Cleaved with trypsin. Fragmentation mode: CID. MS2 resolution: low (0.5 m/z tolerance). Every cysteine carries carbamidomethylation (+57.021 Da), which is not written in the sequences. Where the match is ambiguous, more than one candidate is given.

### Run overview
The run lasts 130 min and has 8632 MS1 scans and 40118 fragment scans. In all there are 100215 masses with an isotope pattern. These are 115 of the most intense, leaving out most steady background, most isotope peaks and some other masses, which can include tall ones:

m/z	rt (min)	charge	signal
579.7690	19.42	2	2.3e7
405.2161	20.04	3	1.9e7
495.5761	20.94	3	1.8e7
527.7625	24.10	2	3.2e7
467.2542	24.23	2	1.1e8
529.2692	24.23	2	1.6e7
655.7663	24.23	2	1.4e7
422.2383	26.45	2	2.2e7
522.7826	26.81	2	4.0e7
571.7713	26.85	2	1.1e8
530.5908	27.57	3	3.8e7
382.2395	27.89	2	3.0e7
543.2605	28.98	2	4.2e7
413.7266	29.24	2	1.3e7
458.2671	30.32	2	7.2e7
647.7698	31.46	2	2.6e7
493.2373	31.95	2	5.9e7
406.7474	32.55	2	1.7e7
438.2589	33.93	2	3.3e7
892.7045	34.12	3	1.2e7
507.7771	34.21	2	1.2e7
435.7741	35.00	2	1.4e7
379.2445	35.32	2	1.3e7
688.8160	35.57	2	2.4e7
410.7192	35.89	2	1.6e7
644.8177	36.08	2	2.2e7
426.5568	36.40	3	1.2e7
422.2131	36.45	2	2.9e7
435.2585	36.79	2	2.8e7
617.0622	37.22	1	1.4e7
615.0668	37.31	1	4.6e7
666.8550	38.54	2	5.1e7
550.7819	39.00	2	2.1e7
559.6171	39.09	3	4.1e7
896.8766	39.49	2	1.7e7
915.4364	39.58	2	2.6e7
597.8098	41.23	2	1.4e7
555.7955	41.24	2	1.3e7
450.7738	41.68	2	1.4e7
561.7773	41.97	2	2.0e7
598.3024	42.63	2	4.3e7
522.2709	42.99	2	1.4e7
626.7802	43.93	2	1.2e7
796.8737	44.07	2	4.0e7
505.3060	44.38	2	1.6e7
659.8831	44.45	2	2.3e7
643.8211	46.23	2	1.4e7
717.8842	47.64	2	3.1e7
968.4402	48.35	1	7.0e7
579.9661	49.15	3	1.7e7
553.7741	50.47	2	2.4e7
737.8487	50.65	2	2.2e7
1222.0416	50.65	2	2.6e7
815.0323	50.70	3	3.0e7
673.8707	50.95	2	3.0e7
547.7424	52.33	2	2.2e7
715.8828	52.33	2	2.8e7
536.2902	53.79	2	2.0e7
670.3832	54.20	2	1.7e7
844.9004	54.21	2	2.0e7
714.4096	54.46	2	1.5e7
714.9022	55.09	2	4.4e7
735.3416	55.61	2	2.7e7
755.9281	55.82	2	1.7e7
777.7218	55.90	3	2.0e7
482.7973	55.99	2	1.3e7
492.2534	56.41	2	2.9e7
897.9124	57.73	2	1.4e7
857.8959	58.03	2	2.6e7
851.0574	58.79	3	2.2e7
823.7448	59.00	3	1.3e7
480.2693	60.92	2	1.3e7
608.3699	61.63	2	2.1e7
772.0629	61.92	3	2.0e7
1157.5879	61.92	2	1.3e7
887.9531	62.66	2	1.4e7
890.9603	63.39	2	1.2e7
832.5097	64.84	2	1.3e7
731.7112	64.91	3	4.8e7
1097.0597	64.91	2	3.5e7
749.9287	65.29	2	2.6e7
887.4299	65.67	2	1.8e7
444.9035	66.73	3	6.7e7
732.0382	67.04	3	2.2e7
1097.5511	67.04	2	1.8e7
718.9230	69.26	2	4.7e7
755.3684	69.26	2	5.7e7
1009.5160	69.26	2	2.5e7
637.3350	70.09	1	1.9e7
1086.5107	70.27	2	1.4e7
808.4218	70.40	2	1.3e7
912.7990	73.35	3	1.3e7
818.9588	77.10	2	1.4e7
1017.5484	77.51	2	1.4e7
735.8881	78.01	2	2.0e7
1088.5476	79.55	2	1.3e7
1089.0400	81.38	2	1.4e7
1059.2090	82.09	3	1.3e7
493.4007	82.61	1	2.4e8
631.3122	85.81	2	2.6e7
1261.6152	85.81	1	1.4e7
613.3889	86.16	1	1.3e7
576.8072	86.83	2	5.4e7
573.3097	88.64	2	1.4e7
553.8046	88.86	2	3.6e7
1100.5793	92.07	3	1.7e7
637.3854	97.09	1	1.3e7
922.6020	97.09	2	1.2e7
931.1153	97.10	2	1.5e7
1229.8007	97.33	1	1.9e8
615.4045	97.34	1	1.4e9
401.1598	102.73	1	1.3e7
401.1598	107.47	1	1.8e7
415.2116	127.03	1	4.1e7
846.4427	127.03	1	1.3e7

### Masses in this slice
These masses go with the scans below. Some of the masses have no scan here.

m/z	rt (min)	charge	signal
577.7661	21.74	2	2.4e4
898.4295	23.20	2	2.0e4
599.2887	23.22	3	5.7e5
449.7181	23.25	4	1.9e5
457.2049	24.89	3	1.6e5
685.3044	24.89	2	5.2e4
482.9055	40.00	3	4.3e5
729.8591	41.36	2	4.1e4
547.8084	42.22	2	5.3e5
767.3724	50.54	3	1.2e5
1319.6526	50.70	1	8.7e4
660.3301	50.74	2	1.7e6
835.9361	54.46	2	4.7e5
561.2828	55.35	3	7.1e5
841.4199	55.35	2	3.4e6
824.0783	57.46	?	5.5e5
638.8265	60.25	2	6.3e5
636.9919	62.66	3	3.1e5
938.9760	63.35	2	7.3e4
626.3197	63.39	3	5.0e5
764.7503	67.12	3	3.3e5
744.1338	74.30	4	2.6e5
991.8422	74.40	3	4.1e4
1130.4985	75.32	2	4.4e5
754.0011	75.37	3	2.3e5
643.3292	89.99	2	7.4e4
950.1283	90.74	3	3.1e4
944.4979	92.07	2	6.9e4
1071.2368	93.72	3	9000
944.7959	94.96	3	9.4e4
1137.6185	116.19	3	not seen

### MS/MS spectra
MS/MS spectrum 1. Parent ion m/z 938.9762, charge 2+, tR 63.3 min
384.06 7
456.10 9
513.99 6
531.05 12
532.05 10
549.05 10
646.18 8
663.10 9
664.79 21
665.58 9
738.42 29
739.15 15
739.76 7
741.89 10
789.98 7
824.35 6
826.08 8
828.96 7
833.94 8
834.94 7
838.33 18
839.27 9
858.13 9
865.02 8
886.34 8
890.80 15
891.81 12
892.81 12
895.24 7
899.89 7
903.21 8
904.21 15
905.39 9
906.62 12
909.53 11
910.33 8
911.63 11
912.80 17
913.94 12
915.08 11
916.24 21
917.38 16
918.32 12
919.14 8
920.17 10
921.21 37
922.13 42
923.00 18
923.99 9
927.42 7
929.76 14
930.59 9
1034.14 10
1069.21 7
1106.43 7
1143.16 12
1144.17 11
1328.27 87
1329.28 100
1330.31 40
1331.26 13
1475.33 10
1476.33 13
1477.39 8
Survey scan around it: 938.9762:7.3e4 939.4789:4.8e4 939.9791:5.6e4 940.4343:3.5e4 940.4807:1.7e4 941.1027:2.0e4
Peaks accounted for: 456.10 = y4 | 664.79 = y11^2 | 738.42 = y12^2 +F | 549.05 = b5 | 646.18 = b6 +P | 384.06 = b4-H2O
Possible identities: {"SNSLFPYELQEITHAK": 0.90}

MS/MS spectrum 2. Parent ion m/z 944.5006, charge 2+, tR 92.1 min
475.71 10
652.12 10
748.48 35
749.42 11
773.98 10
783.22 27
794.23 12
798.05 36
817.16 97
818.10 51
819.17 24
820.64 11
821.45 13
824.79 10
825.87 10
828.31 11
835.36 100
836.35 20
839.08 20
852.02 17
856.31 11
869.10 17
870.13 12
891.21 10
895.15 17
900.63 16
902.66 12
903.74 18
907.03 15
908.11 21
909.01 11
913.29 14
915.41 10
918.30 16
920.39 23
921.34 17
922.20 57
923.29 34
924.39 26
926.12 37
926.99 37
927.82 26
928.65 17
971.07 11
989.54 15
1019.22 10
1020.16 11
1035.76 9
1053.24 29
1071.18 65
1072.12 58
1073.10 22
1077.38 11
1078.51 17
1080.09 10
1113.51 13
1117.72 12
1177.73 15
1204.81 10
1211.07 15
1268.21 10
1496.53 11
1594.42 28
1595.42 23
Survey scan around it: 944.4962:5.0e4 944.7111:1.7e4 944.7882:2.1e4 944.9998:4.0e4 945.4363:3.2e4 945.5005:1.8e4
Peaks accounted for: no ion series assigned
Possible identities: unassigned

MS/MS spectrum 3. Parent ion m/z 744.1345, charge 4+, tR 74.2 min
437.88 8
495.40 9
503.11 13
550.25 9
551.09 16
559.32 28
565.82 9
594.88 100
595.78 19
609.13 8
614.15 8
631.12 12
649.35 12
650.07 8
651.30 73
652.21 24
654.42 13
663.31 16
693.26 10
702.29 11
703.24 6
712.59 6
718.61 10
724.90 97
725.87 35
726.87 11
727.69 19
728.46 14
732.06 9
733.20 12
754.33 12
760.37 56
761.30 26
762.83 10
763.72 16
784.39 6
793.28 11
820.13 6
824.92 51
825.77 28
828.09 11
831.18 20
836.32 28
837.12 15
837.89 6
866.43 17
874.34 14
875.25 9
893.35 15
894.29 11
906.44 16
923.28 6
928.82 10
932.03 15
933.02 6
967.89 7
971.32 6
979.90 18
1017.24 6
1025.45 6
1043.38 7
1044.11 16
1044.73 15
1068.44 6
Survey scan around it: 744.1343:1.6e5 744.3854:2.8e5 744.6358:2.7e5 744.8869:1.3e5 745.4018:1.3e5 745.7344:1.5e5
Peaks accounted for: 594.88 = y11^2 | 651.30 = y12^2 +I | 724.90 = y13^2 +F | 760.37 = y14^2 +A | 824.92 = y15^2 +E | 932.03 = y17^2 +DV | 967.89 = y18^2 +A | 1068.44 = y20^2 +SD | 663.31 = b12^2 | 893.35 = b16^2 | 874.34 = y8 or y16^2
Possible identities: {"EKPLPSWSDADVEAFIAQDPVHGPVLR": 0.99}

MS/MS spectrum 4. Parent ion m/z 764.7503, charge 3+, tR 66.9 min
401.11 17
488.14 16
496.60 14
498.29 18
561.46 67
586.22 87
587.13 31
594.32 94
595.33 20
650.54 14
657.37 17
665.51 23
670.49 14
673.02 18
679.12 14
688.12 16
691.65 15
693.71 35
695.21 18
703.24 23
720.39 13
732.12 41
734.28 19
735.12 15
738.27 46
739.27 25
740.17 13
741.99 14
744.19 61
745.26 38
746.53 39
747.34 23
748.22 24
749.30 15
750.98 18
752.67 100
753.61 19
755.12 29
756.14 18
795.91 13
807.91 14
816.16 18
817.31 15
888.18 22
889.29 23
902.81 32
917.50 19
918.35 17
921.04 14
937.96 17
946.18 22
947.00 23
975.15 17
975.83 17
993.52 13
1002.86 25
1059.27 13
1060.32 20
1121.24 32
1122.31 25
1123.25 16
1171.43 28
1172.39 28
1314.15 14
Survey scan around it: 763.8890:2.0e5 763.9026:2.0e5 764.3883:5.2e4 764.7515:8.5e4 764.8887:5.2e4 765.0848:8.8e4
Peaks accounted for: 401.11 = y3 +ILR | 488.14 = y4 +S | 586.22 = y11^2 | 561.46 = b9^2 | 703.24 = b12^2 +PSV | 738.27 = b13^2 +A | 795.91 = b14^2 +D | 902.81 = b16^2 +TI
Possible identities: {"RFQQVYVAEPSVADTISILR": 0.99}

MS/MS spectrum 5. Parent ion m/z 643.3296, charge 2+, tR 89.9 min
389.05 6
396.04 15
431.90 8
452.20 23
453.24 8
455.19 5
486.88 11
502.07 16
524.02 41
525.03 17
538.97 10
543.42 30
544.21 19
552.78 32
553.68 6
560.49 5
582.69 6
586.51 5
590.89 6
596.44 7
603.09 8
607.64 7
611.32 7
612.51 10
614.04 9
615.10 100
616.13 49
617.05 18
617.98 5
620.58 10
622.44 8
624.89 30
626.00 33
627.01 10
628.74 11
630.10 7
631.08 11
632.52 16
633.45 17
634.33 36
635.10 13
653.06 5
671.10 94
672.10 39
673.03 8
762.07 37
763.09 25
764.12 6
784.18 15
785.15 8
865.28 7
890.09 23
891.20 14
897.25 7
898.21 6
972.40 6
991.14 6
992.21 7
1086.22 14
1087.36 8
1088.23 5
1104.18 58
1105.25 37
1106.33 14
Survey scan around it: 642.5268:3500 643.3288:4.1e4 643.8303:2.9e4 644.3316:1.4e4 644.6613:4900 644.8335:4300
Peaks accounted for: no ion series assigned
Possible identities: none found

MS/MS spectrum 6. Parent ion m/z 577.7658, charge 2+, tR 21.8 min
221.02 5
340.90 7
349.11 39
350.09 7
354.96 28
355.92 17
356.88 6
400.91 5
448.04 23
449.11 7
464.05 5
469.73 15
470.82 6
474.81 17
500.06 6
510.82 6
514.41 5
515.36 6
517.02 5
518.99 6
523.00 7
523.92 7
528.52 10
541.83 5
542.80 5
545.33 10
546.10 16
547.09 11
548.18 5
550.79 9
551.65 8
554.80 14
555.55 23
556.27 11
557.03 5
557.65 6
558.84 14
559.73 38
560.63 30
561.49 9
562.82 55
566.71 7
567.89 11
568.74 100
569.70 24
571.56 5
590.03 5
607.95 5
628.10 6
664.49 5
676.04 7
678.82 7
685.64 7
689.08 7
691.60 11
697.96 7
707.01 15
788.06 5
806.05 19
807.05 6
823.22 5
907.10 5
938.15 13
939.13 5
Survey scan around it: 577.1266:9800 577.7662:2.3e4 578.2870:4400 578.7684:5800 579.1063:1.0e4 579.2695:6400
Peaks accounted for: 349.11 = y3 +TTK | 448.04 = y4 +V | 547.09 = y5 +V | 823.22 = y7 +M[Oxidation]E | 938.15 = y8 +D | 469.73 = y8^2 | 607.95 = b5 | 707.01 = b6 +V | 806.05 = b7 +V | 907.10 = b8 +T | 590.03 = b5-H2O | 689.08 = b6-H2O | 788.06 = b7-H2O | 568.74 = parent-H2O^2 | 350.09 = y3+i | 449.11 = y4+i | 548.18 = y5+i | 807.05 = b7+i | 939.13 = y8+i
Possible identities: {"DTDM[Oxidation]EVVTTK": 0.99}

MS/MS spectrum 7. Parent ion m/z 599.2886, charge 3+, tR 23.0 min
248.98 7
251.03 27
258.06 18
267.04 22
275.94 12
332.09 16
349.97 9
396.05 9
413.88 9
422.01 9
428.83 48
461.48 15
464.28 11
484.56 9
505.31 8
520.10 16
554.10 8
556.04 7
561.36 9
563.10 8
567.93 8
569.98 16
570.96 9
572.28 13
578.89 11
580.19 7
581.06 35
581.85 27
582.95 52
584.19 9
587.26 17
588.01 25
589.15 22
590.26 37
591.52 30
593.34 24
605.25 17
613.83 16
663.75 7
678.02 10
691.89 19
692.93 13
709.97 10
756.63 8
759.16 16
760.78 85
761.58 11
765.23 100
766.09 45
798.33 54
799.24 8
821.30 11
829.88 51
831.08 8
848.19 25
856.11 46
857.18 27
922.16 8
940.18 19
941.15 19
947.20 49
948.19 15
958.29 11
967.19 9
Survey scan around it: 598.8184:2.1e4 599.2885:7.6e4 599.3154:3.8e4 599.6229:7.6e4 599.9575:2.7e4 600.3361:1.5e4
Peaks accounted for: 275.94 = y2 +EK | 759.16 = y6 | 856.11 = y7 +P | 428.83 = y7^2 | 464.28 = y8^2 +A | 556.04 = y10^2 +PS | 691.89 = y13^2 +SSP | 765.23 = y14^2 +F | 829.88 = y15^2 +E | 267.04 = b2 +HE | 413.88 = b3 +F | 251.03 = b4^2 +S | 588.01 = b5 +S | 940.18 = b9 | 567.93 = b11^2 +PP | 760.78 = b14^2 +KEE | 248.98 = b2-H2O | 396.05 = b3-H2O | 569.98 = b5-H2O | 922.16 = b9-H2O | 461.48 = b9-H2O^2 or y13^3 | 593.34 = parent-H2O^3 | 857.18 = y7+i
Possible identities: {"HEFSSPPSAPPKEEEK": 0.99}

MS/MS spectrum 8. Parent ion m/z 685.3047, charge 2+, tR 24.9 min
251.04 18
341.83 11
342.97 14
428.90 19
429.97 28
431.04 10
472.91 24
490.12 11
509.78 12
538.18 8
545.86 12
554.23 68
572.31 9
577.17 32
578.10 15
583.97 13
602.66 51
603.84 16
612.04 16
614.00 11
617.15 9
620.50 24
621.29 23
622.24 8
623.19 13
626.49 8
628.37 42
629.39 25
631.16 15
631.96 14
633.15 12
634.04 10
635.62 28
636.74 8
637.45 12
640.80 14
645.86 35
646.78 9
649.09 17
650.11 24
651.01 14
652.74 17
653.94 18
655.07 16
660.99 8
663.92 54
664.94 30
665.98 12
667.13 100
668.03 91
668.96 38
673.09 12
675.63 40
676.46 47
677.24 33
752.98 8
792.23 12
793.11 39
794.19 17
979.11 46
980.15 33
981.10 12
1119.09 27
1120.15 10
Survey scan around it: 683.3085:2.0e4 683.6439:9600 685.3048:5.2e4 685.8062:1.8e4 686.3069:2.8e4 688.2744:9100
Peaks accounted for: 490.12 = y4 | 663.92 = y6 +SS | 793.11 = y7 +E | 979.11 = y8 +W | 554.23 = y9^2 +K | 472.91 = y4-NH3 | 577.17 = y5 or b4 | 676.46 = parent-H2O^2 | 664.94 = y6+i | 794.19 = y7+i | 980.15 = y8+i
Possible identities: {"FDKWESSGEER": 0.99}

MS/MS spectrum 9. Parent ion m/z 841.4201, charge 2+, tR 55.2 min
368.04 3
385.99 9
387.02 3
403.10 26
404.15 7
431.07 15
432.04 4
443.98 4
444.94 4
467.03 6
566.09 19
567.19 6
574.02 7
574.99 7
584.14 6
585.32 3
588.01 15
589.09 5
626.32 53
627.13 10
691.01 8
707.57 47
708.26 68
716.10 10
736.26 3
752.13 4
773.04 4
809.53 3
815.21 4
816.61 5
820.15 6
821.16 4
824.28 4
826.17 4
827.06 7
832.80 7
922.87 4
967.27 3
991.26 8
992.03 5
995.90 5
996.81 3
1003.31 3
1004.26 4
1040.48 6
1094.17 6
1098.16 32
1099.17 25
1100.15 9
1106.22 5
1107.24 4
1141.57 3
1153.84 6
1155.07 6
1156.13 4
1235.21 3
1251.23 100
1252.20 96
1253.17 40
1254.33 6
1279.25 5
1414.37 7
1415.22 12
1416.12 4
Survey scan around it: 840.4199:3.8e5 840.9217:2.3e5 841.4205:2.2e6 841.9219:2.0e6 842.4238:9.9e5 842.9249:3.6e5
Peaks accounted for: 403.10 = y3 +LDR | 588.01 = y5 +GQ | 716.10 = y6 +Q | 991.26 = y8 +FQ | 1251.23 = y10 +PY | 626.32 = y10^2 | 1414.37 = y11 +Y | 708.26 = y11^2 | 431.07 = b4 | 691.01 = b6 +PY | 1094.17 = b9 +FQQ | 1279.25 = b11 +GQ | 385.99 = y3-NH3 | 826.17 = y7-H2O | 827.06 = y7-NH3 | 820.15 = b7-H2O | 387.02 = y3-NH3+i | 404.15 = y3+i | 432.04 = b4+i | 589.09 = y5+i | 821.16 = b7-H2O+i | 1252.20 = y10+i
Possible identities: {"GPIYPYFQQGQLDR": 0.40}

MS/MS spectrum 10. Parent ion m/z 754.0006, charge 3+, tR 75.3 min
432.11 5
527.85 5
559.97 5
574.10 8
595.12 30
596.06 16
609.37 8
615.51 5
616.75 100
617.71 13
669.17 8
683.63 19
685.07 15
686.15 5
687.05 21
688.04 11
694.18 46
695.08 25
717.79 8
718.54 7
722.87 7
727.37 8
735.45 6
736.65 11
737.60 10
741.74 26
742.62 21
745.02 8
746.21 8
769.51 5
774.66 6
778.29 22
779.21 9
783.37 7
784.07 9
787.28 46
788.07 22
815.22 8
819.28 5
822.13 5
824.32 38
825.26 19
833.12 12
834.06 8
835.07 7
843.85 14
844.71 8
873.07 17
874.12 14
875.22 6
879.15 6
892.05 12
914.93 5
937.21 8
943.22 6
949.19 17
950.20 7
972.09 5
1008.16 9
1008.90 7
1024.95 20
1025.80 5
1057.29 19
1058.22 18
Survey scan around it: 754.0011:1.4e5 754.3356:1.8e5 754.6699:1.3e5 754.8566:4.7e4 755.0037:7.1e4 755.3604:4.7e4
Peaks accounted for: 432.11 = y4 | 595.12 = y5 +Y | 694.18 = y6 +V | 787.28 = y13^2 | 843.85 = y14^2 +L | 1008.90 = y17^2 +GSW | 574.10 = b6 | 687.05 = b7 +L | 873.07 = b8 +W | 784.07 = b14^2 | 833.12 = b15^2 +V | 914.93 = b16^2 +Y | 669.17 = b7-H2O | 824.32 = b15-H2O^2 | 778.29 = y7-NH3 or y13-H2O^2 | 1057.29 = b19^2 or y18-H2O^2 | 596.06 = y5+i | 688.04 = b7+i | 695.08 = y6+i
Possible identities: {"GADGSWLWCTTDDTVYDAVK": 0.90}

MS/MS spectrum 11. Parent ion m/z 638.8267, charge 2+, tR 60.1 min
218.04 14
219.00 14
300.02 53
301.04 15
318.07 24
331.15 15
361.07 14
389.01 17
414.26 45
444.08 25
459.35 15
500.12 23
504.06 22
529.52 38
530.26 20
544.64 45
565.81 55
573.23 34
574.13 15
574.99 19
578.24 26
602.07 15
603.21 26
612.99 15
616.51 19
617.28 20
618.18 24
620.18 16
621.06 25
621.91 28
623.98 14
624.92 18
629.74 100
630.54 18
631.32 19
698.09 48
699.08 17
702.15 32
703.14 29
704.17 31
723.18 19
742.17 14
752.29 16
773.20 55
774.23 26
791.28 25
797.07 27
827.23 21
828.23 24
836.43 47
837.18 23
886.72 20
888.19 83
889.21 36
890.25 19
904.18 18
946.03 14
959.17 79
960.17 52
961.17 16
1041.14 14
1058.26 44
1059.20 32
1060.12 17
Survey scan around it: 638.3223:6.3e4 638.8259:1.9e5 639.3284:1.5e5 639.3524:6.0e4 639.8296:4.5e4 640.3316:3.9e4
Peaks accounted for: 218.04 = y2 +AK | 331.15 = y3 +I | 444.08 = y4 +L | 702.15 = y6 +EE | 773.20 = y7 +A | 888.19 = y8 +D | 959.17 = y9 +A | 1058.26 = y10 +V | 529.52 = y10^2 | 219.00 = b2 +MS | 318.07 = b3 +V | 389.01 = b4 +A | 504.06 = b5 +D | 574.99 = b6 +A | 704.17 = b7 +E | 946.03 = b9 +EL | 300.02 = b3-H2O | 361.07 = a4 | 573.23 = y5 or y11^2 | 629.74 = parent-H2O^2 | 774.23 = y7+i | 889.21 = y8+i | 960.17 = y9+i
Possible identities: {"MSVADAEELIAK": 0.99}

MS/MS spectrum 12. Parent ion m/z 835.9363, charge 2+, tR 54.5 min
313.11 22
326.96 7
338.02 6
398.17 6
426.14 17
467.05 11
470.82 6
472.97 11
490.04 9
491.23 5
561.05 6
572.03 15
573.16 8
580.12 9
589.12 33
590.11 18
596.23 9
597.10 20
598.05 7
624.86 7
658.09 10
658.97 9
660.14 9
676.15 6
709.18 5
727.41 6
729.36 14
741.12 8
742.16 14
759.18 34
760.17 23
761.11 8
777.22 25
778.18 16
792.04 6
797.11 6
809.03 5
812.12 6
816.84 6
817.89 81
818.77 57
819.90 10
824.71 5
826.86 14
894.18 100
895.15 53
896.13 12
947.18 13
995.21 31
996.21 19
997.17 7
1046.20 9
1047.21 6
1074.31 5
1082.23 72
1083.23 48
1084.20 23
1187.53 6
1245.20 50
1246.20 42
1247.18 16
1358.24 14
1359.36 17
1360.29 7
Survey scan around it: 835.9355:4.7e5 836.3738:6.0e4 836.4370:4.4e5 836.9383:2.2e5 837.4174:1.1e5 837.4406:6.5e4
Peaks accounted for: 597.10 = y5 | 797.11 = y7 +SI | 894.18 = y8 +P | 995.21 = y9 +T | 1082.23 = y10 +S | 1245.20 = y11 +Y | 729.36 = y13^2 +VL | 313.11 = b3 +VNV | 426.14 = b4 +L | 589.12 = b5 +Y | 676.15 = b6 +S | 777.22 = b7 +T | 1074.31 = b10 +PSI | 580.12 = y5-NH3 | 572.03 = b5-NH3 | 658.09 = b6-H2O | 759.18 = b7-H2O | 398.17 = a4 | 561.05 = a5 | 826.86 = parent-H2O^2 | 598.05 = y5+i | 895.15 = y8+i | 996.21 = y9+i | 1083.23 = y10+i | 1246.20 = y11+i
Possible identities: {"VNVLYSTPSIYTDAK": 0.99}

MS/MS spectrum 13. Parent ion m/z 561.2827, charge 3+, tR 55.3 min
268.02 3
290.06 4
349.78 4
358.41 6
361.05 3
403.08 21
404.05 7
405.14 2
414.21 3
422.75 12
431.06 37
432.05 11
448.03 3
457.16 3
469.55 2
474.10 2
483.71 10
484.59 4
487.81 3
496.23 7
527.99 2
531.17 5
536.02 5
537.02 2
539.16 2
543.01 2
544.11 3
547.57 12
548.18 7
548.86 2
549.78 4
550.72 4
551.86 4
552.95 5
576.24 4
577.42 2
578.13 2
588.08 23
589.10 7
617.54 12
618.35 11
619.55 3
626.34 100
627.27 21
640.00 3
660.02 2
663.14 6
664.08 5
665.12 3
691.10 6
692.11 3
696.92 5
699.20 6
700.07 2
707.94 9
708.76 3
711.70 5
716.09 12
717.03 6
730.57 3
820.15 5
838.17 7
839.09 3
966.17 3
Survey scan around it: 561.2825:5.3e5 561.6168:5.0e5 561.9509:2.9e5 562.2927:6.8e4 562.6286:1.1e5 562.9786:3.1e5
Peaks accounted for: 403.08 = y3 +LDR | 531.17 = y4 +Q | 588.08 = y5 +G | 716.09 = y6 +Q | 422.75 = y7^2 +Q | 626.34 = y10^2 +PYF | 707.94 = y11^2 +Y | 268.02 = b3 +GPI | 431.06 = b4 +Y | 527.99 = b5 +P | 691.10 = b6 +Y | 838.17 = b7 +F | 483.71 = b8^2 +Q | 547.57 = b9^2 +Q | 617.54 = y10-NH3^2 or y10-H2O^2 | 404.05 = y3+i | 432.05 = b4+i | 589.10 = y5+i | 692.11 = b6+i | 717.03 = y6+i | 839.09 = b7+i
Possible identities: {"GPIYPYFQQGQLDR": 0.99}

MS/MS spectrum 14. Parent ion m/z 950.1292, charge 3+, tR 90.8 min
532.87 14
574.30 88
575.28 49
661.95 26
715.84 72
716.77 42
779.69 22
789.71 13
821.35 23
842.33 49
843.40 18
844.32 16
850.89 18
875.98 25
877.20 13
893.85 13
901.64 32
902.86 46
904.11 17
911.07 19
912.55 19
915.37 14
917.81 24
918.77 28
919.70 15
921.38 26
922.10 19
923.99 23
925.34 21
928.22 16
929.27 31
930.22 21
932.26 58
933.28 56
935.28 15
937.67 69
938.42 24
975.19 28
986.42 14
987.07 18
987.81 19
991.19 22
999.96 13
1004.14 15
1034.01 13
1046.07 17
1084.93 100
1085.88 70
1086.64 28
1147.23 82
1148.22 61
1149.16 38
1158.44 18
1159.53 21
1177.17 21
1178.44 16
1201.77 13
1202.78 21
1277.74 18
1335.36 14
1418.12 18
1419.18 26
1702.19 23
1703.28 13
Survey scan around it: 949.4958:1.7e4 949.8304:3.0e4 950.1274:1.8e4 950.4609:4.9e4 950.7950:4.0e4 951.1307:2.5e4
Peaks accounted for: 1147.23 = y9 | 574.30 = y9^2 | 715.84 = y12^2 +PSV | 779.69 = y13^2 +Q | 901.64 = y15^2 +DE | 937.67 = y16^2 +A | 987.07 = y17^2 +V | 1084.93 = y19^2 +PV | 1158.44 = y20^2 +F | 1201.77 = y21^2 +S | 532.87 = b5 | 875.98 = b8 +FPV | 975.19 = b9 +V | 1046.07 = b10 +A | 1277.74 = b23^2 | 661.95 = b6-H2O | 842.33 = b16-H2O^2 | 1148.22 = y9+i
Possible identities: {"DGSWSFPVVADEQPSVPM[Oxidation]WNPVLFK": 0.90}

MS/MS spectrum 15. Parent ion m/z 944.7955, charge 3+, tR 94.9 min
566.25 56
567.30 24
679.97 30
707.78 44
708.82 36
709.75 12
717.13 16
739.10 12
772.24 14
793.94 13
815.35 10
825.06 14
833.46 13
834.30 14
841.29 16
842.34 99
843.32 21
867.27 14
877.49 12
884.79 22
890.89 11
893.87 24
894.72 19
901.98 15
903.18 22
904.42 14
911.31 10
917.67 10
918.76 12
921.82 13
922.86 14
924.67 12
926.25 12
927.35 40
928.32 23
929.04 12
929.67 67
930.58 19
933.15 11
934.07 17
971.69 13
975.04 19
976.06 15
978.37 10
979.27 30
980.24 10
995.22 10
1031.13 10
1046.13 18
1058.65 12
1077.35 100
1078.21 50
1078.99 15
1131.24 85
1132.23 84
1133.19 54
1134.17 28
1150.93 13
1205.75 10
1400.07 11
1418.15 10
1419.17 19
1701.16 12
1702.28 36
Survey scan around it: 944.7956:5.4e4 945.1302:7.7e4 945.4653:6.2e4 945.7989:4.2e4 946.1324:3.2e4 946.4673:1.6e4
Relative to scan 14, this peptide measures about 16.00 Da lighter. Recurring here: scan 14's b9 and b10. Moved by the same mass, divided by the ion's charge: scan 14's y9 to 1131.24, y9^2 to 566.25, y12^2 to 707.78, y15^2 to 893.87, y16^2 to 929.67.
Peaks accounted for: 717.13 = y6 | 903.18 = y7 +W | 1131.24 = y9 +PM | 566.25 = y9^2 | 707.78 = y12^2 +PSV | 893.87 = y15^2 +DEQ | 929.67 = y16^2 +A | 979.27 = y17^2 +V | 1077.35 = y19^2 +PV | 679.97 = b6 | 975.04 = b9 +PVV | 1046.13 = b10 +A | 1418.15 = b13 +DEQ | 1058.65 = b19^2 | 842.34 = b16-H2O^2 | 976.06 = b9+i
Possible identities: {"DGSWSFPVVADEQPSVPMWNPVLFK": 0.90}

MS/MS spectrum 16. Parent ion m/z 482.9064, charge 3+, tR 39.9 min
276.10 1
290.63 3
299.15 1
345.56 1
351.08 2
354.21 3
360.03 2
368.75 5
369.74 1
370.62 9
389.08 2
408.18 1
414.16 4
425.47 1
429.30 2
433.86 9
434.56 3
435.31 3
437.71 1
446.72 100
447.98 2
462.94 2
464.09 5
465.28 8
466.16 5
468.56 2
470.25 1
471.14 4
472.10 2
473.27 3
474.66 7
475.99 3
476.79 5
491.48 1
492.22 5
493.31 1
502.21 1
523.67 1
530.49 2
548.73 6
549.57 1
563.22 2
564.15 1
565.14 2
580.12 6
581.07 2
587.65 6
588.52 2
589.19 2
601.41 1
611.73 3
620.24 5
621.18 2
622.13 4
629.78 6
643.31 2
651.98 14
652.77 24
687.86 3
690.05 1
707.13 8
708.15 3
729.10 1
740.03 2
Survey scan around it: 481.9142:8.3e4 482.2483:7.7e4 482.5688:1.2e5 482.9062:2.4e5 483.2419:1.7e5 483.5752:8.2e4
Peaks accounted for: 351.08 = y3 +FGK | 464.09 = y4 +I | 620.24 = y6 +GV | 707.13 = y7 +S | 580.12 = b5 | 370.62 = b6^2 +C | 433.86 = b8-H2O^2 or y8^2 | 581.07 = b5+i | 621.18 = y6+i | 708.15 = y7+i
Possible identities: {"HVEDVCSGVIFGK": 0.99}

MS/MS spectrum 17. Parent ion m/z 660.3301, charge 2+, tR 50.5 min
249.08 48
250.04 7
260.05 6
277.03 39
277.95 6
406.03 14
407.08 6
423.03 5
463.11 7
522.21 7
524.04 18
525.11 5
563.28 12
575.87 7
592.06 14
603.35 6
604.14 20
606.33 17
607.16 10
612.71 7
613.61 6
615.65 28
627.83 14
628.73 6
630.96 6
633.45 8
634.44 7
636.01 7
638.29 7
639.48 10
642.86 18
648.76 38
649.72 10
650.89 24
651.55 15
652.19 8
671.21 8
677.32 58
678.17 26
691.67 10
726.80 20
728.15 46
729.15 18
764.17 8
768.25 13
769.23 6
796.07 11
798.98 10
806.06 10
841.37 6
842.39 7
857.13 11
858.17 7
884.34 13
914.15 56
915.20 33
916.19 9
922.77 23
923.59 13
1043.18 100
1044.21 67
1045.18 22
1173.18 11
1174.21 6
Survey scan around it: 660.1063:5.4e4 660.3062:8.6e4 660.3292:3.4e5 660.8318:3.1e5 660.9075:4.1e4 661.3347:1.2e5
Peaks accounted for: 260.05 = y2 +IK | 423.03 = y3 +Y | 524.04 = y4 +T | 671.21 = y5 +F | 728.15 = y6 +G | 857.13 = y7 +E | 914.15 = y8 +G | 1043.18 = y9 +E | 522.21 = y9^2 | 277.03 = b2 +LY | 406.03 = b3 +E | 463.11 = b4 +G | 592.06 = b5 +E | 796.07 = b7 +GF | 1173.18 = b10 +TYI | 630.96 = b6-H2O | 249.08 = a2 | 525.11 = y4+i | 729.15 = y6+i | 858.17 = y7+i | 915.20 = y8+i | 1044.21 = y9+i | 1174.21 = b10+i
Possible identities: {"LYEGEGFTYIK": 0.99}

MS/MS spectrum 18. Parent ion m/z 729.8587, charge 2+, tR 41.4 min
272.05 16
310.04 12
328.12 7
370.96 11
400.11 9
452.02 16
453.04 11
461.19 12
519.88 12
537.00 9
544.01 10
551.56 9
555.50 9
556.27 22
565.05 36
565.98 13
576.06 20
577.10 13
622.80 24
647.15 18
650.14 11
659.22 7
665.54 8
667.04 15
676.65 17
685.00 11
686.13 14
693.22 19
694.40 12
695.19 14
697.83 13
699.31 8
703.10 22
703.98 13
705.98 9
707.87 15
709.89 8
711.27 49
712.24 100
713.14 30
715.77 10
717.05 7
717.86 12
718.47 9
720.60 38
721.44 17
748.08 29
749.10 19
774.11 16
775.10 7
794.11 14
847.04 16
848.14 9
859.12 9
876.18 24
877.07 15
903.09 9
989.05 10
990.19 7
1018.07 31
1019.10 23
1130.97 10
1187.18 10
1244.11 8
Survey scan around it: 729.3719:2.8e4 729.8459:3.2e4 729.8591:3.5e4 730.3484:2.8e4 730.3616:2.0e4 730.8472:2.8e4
Peaks accounted for: 272.05 = y2 +PR | 400.11 = y4 +GA | 544.01 = y6 +GS | 659.22 = y7 +D | 774.11 = y8 +D | 903.09 = y9 +E | 452.02 = y9^2 | 1018.07 = y10 +D | 622.80 = y12^2 +LI | 328.12 = b3 +ITL | 556.27 = b5 +ID | 310.04 = b3-H2O | 720.60 = parent-H2O^2 | 775.10 = y8+i | 1019.10 = y10+i
Possible identities: {"ITLIDEDDGSGAPR": 0.99}

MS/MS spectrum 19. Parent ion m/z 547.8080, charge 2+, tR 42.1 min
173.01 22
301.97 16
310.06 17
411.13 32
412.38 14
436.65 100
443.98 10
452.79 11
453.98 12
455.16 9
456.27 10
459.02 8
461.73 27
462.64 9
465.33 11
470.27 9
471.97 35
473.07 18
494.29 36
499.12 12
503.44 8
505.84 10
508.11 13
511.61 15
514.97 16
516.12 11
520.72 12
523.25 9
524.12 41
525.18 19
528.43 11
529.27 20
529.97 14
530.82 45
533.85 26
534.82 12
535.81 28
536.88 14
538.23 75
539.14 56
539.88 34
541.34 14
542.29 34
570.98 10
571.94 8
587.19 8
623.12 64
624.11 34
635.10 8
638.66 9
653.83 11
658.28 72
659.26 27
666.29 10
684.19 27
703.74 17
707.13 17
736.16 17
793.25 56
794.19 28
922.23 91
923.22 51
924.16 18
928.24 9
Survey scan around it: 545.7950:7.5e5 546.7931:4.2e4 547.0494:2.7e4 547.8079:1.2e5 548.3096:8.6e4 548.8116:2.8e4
Peaks accounted for: 310.06 = y2 +YK | 411.13 = y3 +T | 524.12 = y4 +L | 623.12 = y5 +V | 736.16 = y6 +I | 793.25 = y7 +G | 922.23 = y8 +E | 461.73 = y8^2 | 173.01 = b2 +TA | 301.97 = b3 +E | 471.97 = b5 +GI | 570.98 = b6 +V | 684.19 = b7 +L | 453.98 = b5-H2O | 525.18 = y4+i | 624.11 = y5+i | 794.19 = y7+i | 923.22 = y8+i
Possible identities: {"TAEGIVLTYK": 0.99}

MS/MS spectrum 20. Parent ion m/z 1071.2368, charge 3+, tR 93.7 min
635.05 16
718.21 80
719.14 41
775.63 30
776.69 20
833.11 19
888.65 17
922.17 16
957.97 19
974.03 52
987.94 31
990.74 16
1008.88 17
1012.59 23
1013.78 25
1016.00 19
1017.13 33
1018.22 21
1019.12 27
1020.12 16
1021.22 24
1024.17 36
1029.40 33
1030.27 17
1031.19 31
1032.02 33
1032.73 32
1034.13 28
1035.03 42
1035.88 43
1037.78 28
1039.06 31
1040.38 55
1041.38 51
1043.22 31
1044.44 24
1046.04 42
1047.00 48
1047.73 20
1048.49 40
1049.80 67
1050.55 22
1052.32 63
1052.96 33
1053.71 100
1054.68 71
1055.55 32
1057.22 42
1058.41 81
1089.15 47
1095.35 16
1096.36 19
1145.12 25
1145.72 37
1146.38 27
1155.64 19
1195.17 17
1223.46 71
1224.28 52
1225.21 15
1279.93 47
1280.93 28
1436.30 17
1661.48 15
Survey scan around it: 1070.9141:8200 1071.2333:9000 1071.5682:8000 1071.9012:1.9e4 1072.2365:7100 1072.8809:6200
Peaks accounted for: 974.03 = y18^2 | 1032.02 = y19^2 +N[Deamidated] | 1089.15 = y20^2 +D | 1145.72 = y21^2 +L | 1195.17 = y22^2 +V | 1223.46 = y23^2 +G
Possible identities: {"NGGPVDIIGVLDN[Deamidated]GLLIDPHDQQSIADALLK": 0.70}

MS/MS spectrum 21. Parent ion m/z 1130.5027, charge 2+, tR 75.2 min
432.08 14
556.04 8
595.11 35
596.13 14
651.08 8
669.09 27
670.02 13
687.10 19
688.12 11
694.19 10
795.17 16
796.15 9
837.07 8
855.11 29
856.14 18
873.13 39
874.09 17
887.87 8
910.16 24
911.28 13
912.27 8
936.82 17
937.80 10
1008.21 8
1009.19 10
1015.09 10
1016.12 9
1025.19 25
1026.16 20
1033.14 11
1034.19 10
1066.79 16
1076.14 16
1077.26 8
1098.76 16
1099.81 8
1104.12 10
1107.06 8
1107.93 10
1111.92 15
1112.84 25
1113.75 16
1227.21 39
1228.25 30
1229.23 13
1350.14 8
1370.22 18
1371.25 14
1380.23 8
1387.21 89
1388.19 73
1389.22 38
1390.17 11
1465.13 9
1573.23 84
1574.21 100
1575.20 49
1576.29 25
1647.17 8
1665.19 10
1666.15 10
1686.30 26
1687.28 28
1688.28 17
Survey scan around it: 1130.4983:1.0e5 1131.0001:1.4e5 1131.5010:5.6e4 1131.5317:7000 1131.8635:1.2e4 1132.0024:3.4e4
Same neutral mass as scan 10, in a different charge state and at about the same time. The peaks in common include scan 10's b7, b8, y4, y5 and y6.
Peaks accounted for: 432.08 = y4 | 595.11 = y5 +Y | 694.19 = y6 +V | 795.17 = y7 +T | 910.16 = y8 +D | 1025.19 = y9 +D | 1227.21 = y11 +TT | 1387.21 = y12 +C | 1573.23 = y13 +W | 1686.30 = y14 +L | 936.82 = y15^2 +W | 687.10 = b7 | 873.13 = b8 +W | 1033.14 = b9 +C | 1350.14 = b12 +TTD | 1465.13 = b13 +D | 1008.21 = y9-NH3 | 1370.22 = y12-NH3 | 556.04 = b6-H2O | 669.09 = b7-H2O | 855.11 = b8-H2O | 1015.09 = b9-H2O | 596.13 = y5+i | 670.02 = b7-H2O+i | 688.12 = b7+i | 796.15 = y7+i | 856.14 = b8-H2O+i | 874.09 = b8+i | 911.28 = y8+i | 1026.16 = y9+i | 1228.25 = y11+i | 1371.25 = y12-NH3+i | 1388.19 = y12+i | 1687.28 = y14+i
Possible identities: {"GADGSWLWCTTDDTVYDAVK": 0.99}

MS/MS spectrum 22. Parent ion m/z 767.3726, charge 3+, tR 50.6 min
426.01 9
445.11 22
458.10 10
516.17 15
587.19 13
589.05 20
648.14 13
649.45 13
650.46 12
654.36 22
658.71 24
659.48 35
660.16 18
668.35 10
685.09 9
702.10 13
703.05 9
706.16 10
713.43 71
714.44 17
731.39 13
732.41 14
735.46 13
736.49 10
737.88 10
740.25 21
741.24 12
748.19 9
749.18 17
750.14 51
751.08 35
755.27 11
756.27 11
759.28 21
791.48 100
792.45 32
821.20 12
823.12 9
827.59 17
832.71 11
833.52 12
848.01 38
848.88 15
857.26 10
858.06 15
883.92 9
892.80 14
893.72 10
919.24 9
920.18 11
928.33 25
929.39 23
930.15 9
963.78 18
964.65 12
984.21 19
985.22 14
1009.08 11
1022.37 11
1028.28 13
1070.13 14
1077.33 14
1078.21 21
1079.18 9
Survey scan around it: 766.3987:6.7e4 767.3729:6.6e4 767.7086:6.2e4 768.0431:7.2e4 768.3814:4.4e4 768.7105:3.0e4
Peaks accounted for: 445.11 = y4 | 516.17 = y5 +A | 587.19 = y6 +A | 750.14 = y7 +Y | 821.20 = y8 +A | 984.21 = y9 +Y | 827.59 = y16^2 | 748.19 = b7 | 658.71 = b13^2 | 740.25 = b14^2 +Y | 857.26 = b16^2 +AY | 892.80 = b17^2 +A | 928.33 = b18^2 +A | 963.78 = b19^2 +A | 1077.33 = b21^2 +QV | 985.22 = y9+i
Possible identities: {"YM[Oxidation]HGAATSPEVGVYAYAAAQVK": 0.99}

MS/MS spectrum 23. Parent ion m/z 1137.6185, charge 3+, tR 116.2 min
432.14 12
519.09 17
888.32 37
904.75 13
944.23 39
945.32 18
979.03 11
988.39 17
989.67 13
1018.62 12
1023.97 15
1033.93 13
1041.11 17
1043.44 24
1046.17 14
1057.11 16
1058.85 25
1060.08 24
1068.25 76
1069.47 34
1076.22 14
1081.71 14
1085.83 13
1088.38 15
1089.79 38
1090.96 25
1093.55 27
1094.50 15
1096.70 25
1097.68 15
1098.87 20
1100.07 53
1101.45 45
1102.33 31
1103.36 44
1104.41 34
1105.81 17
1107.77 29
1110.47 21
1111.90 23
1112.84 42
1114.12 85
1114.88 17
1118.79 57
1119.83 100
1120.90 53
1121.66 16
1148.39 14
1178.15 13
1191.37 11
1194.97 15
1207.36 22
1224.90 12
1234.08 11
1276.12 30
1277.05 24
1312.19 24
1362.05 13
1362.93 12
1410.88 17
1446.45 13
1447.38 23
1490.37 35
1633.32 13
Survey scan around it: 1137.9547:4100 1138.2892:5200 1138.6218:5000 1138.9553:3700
Peaks accounted for: 432.14 = y4 | 519.09 = y5 +S | 944.23 = y10 | 1068.25 = y23^2 | 1103.36 = y24^2 +A | 1148.39 = b11 | 1234.08 = b26^2 | 1312.19 = b28^2 +GV | 1410.88 = b30^2 +VV | 1446.45 = b31^2 +A | 1490.37 = b32^2 +S | 1111.90 = b24-H2O^2 | 1224.90 = b26-H2O^2 | 945.32 = y10+i
Possible identities: {"EIETAAESFGLGAPAQAGLVAGAELLGVVVASSVVK": 0.60}

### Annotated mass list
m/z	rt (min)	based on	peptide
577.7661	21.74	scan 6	DTDM[Oxidation]EVVTTK
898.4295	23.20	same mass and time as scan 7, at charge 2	HEFSSPPSAPPKEEEK
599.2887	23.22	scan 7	HEFSSPPSAPPKEEEK
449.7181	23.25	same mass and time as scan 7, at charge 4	HEFSSPPSAPPKEEEK
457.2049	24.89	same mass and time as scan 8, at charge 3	FDKWESSGEER
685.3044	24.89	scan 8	FDKWESSGEER
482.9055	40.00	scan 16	HVEDVCSGVIFGK
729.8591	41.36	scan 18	ITLIDEDDGSGAPR
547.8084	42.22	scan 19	TAEGIVLTYK
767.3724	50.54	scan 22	YM[Oxidation]HGAATSPEVGVYAYAAAQVK
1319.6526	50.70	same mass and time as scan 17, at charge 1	LYEGEGFTYIK
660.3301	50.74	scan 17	LYEGEGFTYIK
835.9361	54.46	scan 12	VNVLYSTPSIYTDAK
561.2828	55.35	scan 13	GPIYPYFQQGQLDR
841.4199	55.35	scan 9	GPIYPYFQQGQLDR (only a guess)
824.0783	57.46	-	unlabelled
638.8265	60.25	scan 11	MSVADAEELIAK
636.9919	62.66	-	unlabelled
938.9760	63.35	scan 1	SNSLFPYELQEITHAK
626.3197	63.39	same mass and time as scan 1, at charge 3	SNSLFPYELQEITHAK
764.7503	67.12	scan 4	RFQQVYVAEPSVADTISILR
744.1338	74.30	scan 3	EKPLPSWSDADVEAFIAQDPVHGPVLR
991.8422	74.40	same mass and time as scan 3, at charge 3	EKPLPSWSDADVEAFIAQDPVHGPVLR
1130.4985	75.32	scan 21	GADGSWLWCTTDDTVYDAVK
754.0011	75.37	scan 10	GADGSWLWCTTDDTVYDAVK
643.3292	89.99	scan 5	unlabelled
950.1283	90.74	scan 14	DGSWSFPVVADEQPSVPM[Oxidation]WNPVLFK
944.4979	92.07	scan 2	unlabelled
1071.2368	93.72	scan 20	NGGPVDIIGVLDN[Deamidated]GLLIDPHDQQSIADALLK (uncertain)
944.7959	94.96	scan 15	DGSWSFPVVADEQPSVPMWNPVLFK
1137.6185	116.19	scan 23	EIETAAESFGLGAPAQAGLVAGAELLGVVVASSVVK (uncertain)